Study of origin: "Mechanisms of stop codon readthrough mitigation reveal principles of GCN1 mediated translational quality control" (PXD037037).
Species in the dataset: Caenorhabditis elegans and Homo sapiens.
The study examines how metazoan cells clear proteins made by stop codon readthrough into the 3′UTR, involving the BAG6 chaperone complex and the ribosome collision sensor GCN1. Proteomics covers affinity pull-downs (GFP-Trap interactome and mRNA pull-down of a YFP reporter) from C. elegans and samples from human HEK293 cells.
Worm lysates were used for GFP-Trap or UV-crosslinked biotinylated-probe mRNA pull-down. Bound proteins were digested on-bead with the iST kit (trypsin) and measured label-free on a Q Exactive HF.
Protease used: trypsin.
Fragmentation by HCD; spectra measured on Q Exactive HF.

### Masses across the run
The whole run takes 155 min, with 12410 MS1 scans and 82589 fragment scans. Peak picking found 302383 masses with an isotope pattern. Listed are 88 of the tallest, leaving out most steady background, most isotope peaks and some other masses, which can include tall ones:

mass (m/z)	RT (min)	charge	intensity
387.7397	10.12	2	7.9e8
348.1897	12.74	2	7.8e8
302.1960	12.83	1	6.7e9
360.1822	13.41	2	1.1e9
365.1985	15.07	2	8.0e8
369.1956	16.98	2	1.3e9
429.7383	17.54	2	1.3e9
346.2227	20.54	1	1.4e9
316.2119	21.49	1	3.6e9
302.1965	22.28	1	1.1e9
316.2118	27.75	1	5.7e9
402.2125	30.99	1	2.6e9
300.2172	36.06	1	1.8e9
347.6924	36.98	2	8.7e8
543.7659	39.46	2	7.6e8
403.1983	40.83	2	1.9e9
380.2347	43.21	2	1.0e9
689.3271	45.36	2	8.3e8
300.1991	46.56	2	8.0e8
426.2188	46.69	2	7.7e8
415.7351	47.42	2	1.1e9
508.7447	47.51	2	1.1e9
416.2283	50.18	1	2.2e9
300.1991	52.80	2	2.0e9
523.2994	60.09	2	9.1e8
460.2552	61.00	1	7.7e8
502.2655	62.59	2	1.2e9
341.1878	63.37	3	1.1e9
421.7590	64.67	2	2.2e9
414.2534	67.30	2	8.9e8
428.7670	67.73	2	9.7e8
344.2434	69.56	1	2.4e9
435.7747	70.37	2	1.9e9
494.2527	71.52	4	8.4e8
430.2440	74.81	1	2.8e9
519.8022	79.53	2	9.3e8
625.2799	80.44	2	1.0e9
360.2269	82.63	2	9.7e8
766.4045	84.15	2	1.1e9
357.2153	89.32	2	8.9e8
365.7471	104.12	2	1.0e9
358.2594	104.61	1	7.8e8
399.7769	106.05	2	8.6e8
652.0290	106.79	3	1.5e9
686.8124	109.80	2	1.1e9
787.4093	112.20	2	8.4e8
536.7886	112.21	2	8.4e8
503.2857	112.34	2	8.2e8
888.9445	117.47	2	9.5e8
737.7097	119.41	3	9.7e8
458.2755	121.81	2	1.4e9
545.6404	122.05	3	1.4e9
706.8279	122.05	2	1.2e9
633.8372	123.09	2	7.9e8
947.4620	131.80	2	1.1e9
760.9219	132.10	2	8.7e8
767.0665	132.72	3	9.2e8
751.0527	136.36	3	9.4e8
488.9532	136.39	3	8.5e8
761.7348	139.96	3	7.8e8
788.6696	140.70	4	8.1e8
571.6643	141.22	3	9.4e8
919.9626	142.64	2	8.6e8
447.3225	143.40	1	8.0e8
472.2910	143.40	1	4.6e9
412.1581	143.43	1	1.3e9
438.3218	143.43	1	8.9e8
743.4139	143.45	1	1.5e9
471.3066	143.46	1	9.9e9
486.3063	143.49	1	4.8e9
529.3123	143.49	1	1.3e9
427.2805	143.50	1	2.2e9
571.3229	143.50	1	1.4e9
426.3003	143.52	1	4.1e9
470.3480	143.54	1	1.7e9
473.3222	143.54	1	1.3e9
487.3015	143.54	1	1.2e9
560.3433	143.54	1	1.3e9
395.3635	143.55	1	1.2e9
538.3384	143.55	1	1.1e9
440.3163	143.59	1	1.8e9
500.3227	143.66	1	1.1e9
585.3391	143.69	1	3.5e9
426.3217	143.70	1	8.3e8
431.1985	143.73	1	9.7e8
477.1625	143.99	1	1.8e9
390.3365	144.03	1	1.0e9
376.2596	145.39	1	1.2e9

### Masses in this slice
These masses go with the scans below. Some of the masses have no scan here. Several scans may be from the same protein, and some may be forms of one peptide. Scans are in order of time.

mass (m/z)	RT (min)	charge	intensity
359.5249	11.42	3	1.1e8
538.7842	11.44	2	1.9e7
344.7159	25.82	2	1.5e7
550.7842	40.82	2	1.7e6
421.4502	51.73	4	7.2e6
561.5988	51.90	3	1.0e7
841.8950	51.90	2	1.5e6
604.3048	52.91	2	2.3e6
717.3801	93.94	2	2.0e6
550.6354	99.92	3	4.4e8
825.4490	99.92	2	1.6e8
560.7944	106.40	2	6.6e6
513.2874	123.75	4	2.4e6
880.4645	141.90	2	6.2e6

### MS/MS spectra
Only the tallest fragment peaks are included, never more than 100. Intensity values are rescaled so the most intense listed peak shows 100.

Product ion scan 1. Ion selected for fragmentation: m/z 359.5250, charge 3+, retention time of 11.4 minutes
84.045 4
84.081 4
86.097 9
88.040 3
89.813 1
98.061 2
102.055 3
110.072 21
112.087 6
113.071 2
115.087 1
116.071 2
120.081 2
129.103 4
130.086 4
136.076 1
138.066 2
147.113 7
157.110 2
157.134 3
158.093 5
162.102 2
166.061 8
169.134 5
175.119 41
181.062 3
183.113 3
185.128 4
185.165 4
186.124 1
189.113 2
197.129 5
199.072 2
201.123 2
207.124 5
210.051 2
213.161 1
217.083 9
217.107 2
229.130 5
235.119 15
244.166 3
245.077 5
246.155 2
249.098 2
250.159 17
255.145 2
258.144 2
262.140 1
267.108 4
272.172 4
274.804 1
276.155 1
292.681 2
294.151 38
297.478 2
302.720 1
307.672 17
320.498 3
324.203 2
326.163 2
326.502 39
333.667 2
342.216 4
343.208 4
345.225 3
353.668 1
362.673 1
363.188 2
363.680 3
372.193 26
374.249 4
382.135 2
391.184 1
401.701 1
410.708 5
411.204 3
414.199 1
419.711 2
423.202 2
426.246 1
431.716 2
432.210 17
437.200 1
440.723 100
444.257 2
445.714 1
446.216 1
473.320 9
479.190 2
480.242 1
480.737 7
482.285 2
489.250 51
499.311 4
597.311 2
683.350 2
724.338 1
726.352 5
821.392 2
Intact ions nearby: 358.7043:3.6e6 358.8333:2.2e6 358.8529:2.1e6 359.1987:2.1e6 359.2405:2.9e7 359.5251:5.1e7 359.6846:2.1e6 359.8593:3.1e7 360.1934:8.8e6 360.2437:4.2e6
Leading candidate: VPHEDRAPR, probability 0.99
Peaks accounted for:
y1	175.119
y2	272.172
y3	343.208
y4	499.311
y4(2+)	250.159
y5(2+)	307.672
y6(2+)	372.193
y7(2+)	440.723
y7(3+)	294.151
y8(2+)	489.250
y8(3+)	326.502
b2	197.129
y1-H2O	157.110
y1-NH3	158.093
y2-NH3	255.145
y4-NH3	482.285
y5-NH3	597.311
y6-NH3	726.352
y6-H2O(2+)	363.188
y6-NH3(2+)	363.680
y7-H2O(2+)	431.716
y7-NH3(2+)	432.210
y8-H2O(2+)	480.242
y8-NH3(2+)	480.737
a2	169.134
int PH-CO	207.124
int ED-CO	217.083
int PH	235.119
int ED	245.077
int HE-H2O	249.098
int HE	267.108
int HED	382.135
int PHED	479.190
immonium E-H2O	84.045
immonium D	88.040
immonium E	102.055
immonium H	110.072
immonium R-NH3	112.087

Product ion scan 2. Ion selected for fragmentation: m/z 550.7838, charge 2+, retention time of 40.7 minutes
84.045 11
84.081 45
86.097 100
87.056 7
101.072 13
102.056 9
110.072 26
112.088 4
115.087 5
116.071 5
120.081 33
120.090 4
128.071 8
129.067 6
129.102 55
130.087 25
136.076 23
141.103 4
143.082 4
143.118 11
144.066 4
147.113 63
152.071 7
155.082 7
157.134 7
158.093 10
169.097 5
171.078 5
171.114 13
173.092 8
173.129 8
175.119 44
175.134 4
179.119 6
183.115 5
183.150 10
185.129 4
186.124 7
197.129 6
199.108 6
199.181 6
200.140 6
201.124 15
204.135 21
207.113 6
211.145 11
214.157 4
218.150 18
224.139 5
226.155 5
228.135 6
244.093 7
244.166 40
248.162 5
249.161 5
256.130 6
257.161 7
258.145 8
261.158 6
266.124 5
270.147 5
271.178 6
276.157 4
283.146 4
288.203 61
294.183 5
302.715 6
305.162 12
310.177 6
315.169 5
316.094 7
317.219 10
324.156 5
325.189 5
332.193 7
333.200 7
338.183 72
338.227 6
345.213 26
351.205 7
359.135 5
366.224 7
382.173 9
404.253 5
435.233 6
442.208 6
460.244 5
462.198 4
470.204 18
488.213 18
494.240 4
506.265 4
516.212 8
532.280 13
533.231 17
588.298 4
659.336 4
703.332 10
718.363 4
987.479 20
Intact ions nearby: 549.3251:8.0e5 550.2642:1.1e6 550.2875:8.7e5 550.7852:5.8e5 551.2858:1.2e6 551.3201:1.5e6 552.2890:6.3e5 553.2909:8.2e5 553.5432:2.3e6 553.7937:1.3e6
Leading candidate: IGGGIDQDPTK, probability 0.99
Peaks accounted for:
y1	147.113
y2	248.162
y3	345.213
y4	460.244
y5	588.298
y6	703.332
y10	987.479
y10(2+)	494.240
b2	171.114
b3	228.135
y1-H2O	129.102
y1-NH3	130.087
a2	143.118
a3	200.140
immonium Q-NH3	84.045
immonium K-NH3	84.081
immonium L/I	86.097
immonium Q	101.072

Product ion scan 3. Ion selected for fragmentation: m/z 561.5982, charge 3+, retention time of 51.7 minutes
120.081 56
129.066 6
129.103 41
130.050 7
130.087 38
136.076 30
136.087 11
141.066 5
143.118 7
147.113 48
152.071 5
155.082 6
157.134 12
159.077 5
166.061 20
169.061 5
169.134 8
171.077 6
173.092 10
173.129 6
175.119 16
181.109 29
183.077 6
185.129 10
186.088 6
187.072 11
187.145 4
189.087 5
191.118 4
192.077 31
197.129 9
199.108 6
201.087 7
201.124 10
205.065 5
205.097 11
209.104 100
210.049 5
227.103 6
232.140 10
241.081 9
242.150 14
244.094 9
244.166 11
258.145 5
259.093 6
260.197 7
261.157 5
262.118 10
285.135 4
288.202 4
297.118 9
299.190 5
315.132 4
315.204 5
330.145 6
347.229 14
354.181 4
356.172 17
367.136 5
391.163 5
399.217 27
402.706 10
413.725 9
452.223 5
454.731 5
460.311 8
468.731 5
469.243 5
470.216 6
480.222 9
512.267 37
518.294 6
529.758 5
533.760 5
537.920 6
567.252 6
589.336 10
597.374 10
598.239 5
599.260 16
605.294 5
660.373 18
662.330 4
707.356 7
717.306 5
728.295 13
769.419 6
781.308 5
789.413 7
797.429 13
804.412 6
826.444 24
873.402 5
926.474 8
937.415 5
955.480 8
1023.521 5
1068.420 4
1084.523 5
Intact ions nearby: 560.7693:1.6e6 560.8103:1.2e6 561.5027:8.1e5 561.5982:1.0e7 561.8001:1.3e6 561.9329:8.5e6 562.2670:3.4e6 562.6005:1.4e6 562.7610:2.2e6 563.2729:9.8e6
Leading candidate: AHFGGEEEGGDHLSIK, probability 0.99
Peaks accounted for:
y1	147.113
y2	260.197
y3	347.229
y4	460.311
y5	597.374
y5(2+)	299.190
y7	769.419
y8	826.444
y8(2+)	413.725
y9	955.480
y10	1084.523
y15(3+)	537.920
b2	209.104
b3	356.172
b5	470.216
b6	599.260
b7	728.295
y1-H2O	129.103
y1-NH3	130.087
y9-H2O(2+)	469.243
y10-H2O(2+)	533.760
a2	181.109
int GGE	244.094
int FGG	262.118
int GGDH	367.136
int FGGE	391.163
immonium F	120.081

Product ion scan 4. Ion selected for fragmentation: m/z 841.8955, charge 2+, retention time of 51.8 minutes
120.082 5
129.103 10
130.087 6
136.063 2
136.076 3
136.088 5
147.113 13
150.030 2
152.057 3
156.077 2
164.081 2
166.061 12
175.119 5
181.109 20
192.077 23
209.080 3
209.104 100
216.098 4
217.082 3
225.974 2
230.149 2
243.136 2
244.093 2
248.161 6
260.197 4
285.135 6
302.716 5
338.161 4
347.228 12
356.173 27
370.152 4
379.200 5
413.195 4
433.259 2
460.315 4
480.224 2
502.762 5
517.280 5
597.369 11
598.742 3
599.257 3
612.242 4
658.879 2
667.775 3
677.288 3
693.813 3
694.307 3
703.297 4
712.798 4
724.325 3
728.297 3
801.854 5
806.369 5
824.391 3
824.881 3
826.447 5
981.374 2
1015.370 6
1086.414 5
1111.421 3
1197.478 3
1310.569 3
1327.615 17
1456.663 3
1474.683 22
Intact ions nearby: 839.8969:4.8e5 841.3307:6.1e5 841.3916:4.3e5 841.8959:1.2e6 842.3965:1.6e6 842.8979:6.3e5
The same neutral mass as scan 3, at another charge and at about the same time. Recurring here: that scan's b6, b7, y1, y2, y3, y4, y5 and y8.
Leading candidate: AHFGGEEEGGDHLSIK, probability 0.99
Peaks accounted for:
y1	147.113
y2	260.197
y3	347.228
y4	460.315
y5	597.369
y8	826.447
y13	1327.615
y14	1474.683
y15(2+)	806.369
b2	209.104
b3	356.173
b4	413.195
b6	599.257
b7	728.297
b11	1086.414
b12(2+)	612.242
y1-H2O	129.103
y1-NH3	130.087
y14-H2O	1456.663
b3-H2O	338.161
b14-H2O(2+)	703.297
a2	181.109
int GGE	244.093
int HF	285.135
immonium F	120.082

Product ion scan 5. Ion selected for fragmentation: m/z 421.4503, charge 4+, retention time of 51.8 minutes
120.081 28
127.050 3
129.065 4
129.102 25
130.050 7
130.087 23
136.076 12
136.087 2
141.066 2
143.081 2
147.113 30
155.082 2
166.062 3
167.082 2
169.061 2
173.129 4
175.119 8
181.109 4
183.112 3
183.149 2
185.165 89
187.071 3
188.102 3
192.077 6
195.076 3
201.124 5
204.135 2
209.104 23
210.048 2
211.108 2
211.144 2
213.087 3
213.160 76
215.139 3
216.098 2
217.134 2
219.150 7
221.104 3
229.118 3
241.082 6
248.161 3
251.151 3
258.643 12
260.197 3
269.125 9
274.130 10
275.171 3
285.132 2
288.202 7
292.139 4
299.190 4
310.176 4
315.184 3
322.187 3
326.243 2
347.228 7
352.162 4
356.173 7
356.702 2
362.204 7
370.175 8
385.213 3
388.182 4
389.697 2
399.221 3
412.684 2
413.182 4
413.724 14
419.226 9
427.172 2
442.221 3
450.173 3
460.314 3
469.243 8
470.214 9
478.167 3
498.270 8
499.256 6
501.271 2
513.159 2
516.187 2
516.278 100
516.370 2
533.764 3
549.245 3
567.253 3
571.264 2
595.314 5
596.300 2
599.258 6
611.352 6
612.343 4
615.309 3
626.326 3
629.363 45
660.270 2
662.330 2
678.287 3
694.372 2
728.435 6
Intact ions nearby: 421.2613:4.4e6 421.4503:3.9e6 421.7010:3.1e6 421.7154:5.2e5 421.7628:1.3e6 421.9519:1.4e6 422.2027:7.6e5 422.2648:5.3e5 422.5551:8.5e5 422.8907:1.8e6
The same neutral mass as scan 3, at another charge and at about the same time. Shared peaks include that scan's b5, b6, y1, y2, y3, y4, y5(2+) and y8(2+).
Leading candidate: AHFGGEEEGGDHLSIK, probability 0.99
Peaks accounted for:
y1	147.113
y2	260.197
y3	347.228
y4	460.314
y5(2+)	299.190
y6(2+)	356.702
y7(2+)	385.213
y8(2+)	413.724
b2	209.104
b3	356.173
b5	470.214
b6	599.258
y1-H2O	129.102
y1-NH3	130.087
y9-H2O(2+)	469.243
y10-H2O(2+)	533.764
a2	181.109
a5	442.221
a6	571.264
immonium F	120.081
Further peaks fit a co-eluting peptide: IVIPGNTK (2+), giving b2 213.160, y2 248.161, b3 326.243, y3 362.204, y4 419.226, y5 516.278, y6 629.363, y7 728.435

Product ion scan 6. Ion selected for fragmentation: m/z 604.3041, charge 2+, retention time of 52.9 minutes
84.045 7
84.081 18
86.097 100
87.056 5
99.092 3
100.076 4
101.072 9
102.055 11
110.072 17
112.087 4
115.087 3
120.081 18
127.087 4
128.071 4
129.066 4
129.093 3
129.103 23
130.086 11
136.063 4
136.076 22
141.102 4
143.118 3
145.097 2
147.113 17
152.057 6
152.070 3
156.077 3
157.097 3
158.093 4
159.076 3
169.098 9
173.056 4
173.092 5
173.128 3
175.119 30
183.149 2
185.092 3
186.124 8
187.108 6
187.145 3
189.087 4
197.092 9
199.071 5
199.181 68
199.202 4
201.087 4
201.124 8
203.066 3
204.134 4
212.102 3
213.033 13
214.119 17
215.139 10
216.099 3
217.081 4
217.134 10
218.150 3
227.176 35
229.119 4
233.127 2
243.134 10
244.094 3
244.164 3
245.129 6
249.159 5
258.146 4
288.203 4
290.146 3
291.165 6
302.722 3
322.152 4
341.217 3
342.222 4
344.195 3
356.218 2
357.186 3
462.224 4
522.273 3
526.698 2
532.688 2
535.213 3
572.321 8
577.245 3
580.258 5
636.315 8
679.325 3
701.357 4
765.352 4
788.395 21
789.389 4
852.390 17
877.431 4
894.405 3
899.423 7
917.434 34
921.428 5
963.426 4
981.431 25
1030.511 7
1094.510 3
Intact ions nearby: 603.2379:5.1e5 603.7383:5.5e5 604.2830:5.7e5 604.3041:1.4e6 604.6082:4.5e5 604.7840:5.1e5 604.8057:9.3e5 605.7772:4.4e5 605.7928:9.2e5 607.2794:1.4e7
Leading candidate: ILESENSLM[+15.9949]R, probability 0.99
Peaks accounted for:
y1	175.119
y2	322.152
y4	522.273
y5	636.315
y6	765.352
y7	852.390
y8	981.431
y9	1094.510
b2	227.176
b3	356.218
y1-NH3	158.093
y6-CH4SO	701.357
y7-CH4SO	788.395
y8-CH4SO	917.434
y8-H2O	963.426
y9-CH4SO	1030.511
a2	199.181
immonium E-H2O	84.045
immonium L/I	86.097
immonium N	87.056
immonium E	102.055
immonium R-NH3	112.087

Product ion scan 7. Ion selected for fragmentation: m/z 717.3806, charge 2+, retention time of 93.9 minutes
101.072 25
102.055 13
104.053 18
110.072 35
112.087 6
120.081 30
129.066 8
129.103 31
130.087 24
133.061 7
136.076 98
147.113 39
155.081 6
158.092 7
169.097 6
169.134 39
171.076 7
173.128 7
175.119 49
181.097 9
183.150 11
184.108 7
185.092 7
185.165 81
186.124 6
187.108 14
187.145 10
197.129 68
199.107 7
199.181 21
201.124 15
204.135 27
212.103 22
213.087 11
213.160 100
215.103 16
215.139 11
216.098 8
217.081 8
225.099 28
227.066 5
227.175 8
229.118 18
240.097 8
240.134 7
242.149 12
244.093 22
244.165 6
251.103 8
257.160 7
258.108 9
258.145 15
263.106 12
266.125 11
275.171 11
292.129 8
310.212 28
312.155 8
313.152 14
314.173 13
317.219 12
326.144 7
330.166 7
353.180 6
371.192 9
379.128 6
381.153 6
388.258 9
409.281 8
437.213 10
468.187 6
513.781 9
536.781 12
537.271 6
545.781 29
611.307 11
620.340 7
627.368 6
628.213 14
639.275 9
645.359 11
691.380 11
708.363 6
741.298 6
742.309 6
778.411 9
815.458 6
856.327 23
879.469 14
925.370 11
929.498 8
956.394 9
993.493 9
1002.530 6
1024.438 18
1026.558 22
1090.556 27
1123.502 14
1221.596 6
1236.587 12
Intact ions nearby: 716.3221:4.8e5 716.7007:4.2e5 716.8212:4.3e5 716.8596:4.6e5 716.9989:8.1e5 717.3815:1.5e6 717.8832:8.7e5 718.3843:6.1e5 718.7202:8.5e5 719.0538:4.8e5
Leading candidate: IVMPNTSAGM[+15.9949]VIGK, probability 0.99
Peaks accounted for:
y1	147.113
y2	204.135
y3	317.219
y6	620.340
y7	691.380
y8	778.411
y9	879.469
y11	1090.556
y11(2+)	545.781
y12	1221.596
y12(2+)	611.307
b2	213.160
y1-H2O	129.103
y1-NH3	130.087
y2-H2O	186.124
y2-NH3	187.108
y9-CH4SO	815.458
y11-CH4SO	1026.558
y11-CH4SO(2+)	513.781
y11-H2O(2+)	536.781
y11-NH3(2+)	537.271
a2	185.165
int SAG	216.098
int PNT	313.152
immonium M	104.053

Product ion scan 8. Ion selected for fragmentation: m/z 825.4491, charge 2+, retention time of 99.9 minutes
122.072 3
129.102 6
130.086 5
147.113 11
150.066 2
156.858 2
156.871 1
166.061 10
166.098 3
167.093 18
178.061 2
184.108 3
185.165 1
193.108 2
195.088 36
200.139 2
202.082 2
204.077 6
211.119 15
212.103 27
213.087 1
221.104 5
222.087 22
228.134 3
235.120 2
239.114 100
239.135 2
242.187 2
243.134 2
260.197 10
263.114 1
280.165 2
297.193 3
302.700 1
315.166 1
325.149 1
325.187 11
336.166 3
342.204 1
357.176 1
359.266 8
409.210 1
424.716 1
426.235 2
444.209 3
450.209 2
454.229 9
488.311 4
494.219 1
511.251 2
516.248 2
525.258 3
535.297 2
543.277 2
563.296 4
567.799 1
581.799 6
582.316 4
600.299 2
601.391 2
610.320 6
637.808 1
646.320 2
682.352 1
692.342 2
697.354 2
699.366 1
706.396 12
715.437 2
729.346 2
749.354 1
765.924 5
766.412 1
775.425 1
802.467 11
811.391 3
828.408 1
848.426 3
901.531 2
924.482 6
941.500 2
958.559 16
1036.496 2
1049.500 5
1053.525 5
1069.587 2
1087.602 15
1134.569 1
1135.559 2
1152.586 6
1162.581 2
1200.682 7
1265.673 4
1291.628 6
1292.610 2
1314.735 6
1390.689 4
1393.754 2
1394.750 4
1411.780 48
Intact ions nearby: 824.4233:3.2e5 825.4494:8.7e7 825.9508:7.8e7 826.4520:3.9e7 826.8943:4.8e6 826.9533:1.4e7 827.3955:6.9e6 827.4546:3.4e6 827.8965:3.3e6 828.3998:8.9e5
Leading candidate: THPNIEGVSNLEVIK, probability 0.99
Peaks accounted for:
y1	147.113
y2	260.197
y3	359.266
y4	488.311
y5	601.391
y6	715.437
y7	802.467
y8	901.531
y9	958.559
y10	1087.602
y11	1200.682
y12	1314.735
y13	1411.780
y13(2+)	706.396
b2	239.114
b3	336.166
b4	450.209
b5	563.296
b6	692.342
b7	749.354
b8	848.426
b8(2+)	424.716
b10	1049.500
b10(2+)	525.258
b11	1162.581
b11(2+)	581.799
b12	1291.628
b12(2+)	646.320
b13	1390.689
y1-H2O	129.102
y1-NH3	130.086
y2-H2O	242.187
y10-H2O	1069.587
y10-H2O(2+)	535.297
y13-H2O	1393.754
y13-NH3	1394.750
y14-H2O(2+)	765.924
y14-NH3(2+)	766.412
b2-H2O	221.104
b10-H2O(2+)	516.248
b12-NH3(2+)	637.808
a2	211.119
int PN-CO	184.108
int NI-CO	200.139
int SN	202.082
int PN	212.103
int NI	228.134
int HP	235.120
int IE	243.134
int SNL	315.166
int PNI	325.187
int LEV	342.204
int NIE	357.176
int SNLE	444.209
int PNIE	454.229
int PNIEG	511.251
int PNIEGV	610.320

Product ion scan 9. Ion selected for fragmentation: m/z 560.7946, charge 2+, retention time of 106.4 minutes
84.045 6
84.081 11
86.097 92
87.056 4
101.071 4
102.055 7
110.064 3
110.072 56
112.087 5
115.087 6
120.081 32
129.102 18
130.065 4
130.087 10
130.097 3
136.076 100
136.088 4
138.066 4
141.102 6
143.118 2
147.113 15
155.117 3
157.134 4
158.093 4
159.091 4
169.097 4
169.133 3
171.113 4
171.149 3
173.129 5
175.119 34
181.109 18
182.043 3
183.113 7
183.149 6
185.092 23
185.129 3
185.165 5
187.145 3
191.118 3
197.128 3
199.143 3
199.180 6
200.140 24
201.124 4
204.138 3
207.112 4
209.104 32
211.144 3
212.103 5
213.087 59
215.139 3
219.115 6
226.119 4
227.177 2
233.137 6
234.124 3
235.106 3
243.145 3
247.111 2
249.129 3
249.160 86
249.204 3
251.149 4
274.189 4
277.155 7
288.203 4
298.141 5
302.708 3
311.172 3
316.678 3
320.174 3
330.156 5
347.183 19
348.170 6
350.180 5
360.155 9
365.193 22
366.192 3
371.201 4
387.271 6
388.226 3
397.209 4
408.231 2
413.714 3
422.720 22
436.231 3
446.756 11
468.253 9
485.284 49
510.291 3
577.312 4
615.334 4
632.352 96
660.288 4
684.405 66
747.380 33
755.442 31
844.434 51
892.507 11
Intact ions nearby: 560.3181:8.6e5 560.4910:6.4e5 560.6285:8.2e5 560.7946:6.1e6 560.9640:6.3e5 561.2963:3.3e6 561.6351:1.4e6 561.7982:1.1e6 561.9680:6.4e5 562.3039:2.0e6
Leading candidate: YIPDFPNVR, probability 0.99
Peaks accounted for:
y1	175.119
y2	274.189
y4	485.284
y4(2+)	243.145
y5	632.352
y5(2+)	316.678
y6	747.380
y7	844.434
y7(2+)	422.720
b2	277.155
y1-NH3	158.093
y3-NH3	371.201
y4-NH3	468.253
y7-H2O(2+)	413.714
a2	249.160
int IP-CO	183.149
int PD-CO	185.092
int IP	211.144
int PN	212.103
int PD	213.087
int PNV	311.172
int PDF	360.155
immonium L/I	86.097
immonium N	87.056
immonium R-NH3	112.087
immonium F	120.081
immonium Y	136.076

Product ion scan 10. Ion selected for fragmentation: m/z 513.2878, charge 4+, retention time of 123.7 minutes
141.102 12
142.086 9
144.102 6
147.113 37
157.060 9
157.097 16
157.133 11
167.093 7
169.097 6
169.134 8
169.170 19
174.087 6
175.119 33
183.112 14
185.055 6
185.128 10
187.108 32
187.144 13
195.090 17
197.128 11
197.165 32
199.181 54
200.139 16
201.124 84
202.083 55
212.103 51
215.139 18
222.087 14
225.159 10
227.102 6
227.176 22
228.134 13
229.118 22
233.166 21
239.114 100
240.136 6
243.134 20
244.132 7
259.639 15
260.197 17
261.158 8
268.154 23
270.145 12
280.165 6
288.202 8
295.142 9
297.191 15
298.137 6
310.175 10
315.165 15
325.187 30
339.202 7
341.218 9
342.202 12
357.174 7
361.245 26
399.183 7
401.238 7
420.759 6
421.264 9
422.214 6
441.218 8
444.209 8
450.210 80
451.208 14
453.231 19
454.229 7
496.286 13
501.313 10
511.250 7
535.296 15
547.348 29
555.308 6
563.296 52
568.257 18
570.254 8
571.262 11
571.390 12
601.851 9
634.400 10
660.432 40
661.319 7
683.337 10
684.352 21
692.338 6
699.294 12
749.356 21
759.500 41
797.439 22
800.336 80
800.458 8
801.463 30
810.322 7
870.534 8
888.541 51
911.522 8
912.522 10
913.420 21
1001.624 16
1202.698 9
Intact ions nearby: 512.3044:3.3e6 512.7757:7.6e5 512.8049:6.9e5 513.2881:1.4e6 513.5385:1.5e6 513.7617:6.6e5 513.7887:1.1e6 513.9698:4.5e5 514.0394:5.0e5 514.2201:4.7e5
Against scan 8, this peptide measures about 400.24 Da heavier. Shared peaks include that scan's b2, b4, b5, b6, b7, y1 and y2. Shifted by that mass: scan 8's y3 to 759.500 (y6 here), y4 to 888.541 (y7 here), y5 to 1001.624 (y8 here), y7 to 1202.698 (y10 here).
Leading candidate: THPNIEGVSNLEVIK[+58.0055]TLK, probability 0.75; else other, probability 0.25
Peaks accounted for:
y1	147.113
y2	260.197
y3	361.245
y4	547.348
y5	660.432
y6	759.500
y7	888.541
y8	1001.624
y8(2+)	501.313
y10	1202.698
y10(2+)	601.851
b2	239.114
b4	450.210
b5	563.296
b6	692.338
b7	749.356
y7-H2O	870.534
a4	422.214
a5	535.296
int GVS	244.132
int SNL	315.165
int PNI	325.187
int LEV	342.202
int NIE	357.174
int IK[+58.0055]T	401.238
int SNLE	444.209
int PNIE	454.229
int PNIEG	511.250

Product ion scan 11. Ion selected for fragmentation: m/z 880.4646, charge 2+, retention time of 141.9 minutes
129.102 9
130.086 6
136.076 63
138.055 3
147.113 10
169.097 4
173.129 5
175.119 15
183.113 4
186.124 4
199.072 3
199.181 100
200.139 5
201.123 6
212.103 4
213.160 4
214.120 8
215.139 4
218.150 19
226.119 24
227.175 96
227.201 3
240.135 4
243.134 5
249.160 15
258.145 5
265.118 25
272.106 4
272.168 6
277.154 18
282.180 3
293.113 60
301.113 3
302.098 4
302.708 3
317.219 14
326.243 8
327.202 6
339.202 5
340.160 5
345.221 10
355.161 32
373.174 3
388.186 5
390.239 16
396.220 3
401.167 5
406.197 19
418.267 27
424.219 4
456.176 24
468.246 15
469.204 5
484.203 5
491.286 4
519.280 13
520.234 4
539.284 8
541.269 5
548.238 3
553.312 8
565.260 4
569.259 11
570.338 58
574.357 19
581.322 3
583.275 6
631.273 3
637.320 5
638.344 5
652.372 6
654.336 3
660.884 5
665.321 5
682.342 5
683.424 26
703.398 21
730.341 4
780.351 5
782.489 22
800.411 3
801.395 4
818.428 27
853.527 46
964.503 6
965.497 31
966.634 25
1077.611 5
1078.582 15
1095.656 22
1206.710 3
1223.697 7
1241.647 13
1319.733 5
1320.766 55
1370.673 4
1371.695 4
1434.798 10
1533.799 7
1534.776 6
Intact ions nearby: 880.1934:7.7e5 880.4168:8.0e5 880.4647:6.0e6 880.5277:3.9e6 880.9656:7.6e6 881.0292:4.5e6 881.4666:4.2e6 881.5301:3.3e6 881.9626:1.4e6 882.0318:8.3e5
Leading candidate: LIYEYLFN[+0.9840]EGVTVAK, probability 0.99
Peaks accounted for:
y1	147.113
y2	218.150
y3	317.219
y4	418.267
y6	574.357
y7	703.398
y8	818.428
y9	965.497
y10	1078.582
y11	1241.647
y12	1370.673
b2	227.175
b3	390.239
b4	519.280
b5	682.342
y1-H2O	129.102
y1-NH3	130.086
y2-H2O	200.139
y2-NH3	201.123
y8-H2O	800.411
y8-NH3	801.395
a2	199.181
a4	491.286
int GVT-H2O	240.135
int GVT	258.145
int N[+0.9840]EG	302.098
int IYE-H2O	388.186
int N[+0.9840]EGV	401.167
int IYE	406.197
int YEY	456.176
int IYEY	569.259
immonium Y	136.076

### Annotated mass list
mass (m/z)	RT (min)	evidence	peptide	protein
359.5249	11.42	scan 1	VPHEDRAPR	rps-10
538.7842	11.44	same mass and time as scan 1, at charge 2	VPHEDRAPR	rps-10
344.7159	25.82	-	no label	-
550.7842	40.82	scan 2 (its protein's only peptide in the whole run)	IGGGIDQDPTK	txbp-3 (rests on one peptide)
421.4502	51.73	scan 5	AHFGGEEEGGDHLSIK	nova-1
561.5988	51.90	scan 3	AHFGGEEEGGDHLSIK	nova-1
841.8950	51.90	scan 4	AHFGGEEEGGDHLSIK	nova-1
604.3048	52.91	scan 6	ILESENSLM[+15.9949]R	eif-2bepsilon
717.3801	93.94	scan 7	IVMPNTSAGM[+15.9949]VIGK	nova-1
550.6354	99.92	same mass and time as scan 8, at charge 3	THPNIEGVSNLEVIK	rps-10
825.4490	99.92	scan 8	THPNIEGVSNLEVIK	rps-10
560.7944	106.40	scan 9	YIPDFPNVR	ugt-49
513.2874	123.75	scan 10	THPNIEGVSNLEVIK[+58.0055]TLK (uncertain)	rps-10, if the peptide is right
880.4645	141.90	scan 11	LIYEYLFN[+0.9840]EGVTVAK	rps-10

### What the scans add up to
- Scans 1, 8 and 11: 3 peptides of Plectin/eS10 N-terminal domain-containing protein (rps-10, O01869). These scans cover residues 10-24, 31-45 and 101-109 of its 149 residues. Scan 10 may belong here too.
- Scans 3, 4, 5 and 7: 2 peptides of K Homology domain-containing protein (nova-1, A0A4V0ILI5). These scans cover residues 34-49 and 142-155 of its 417 residues.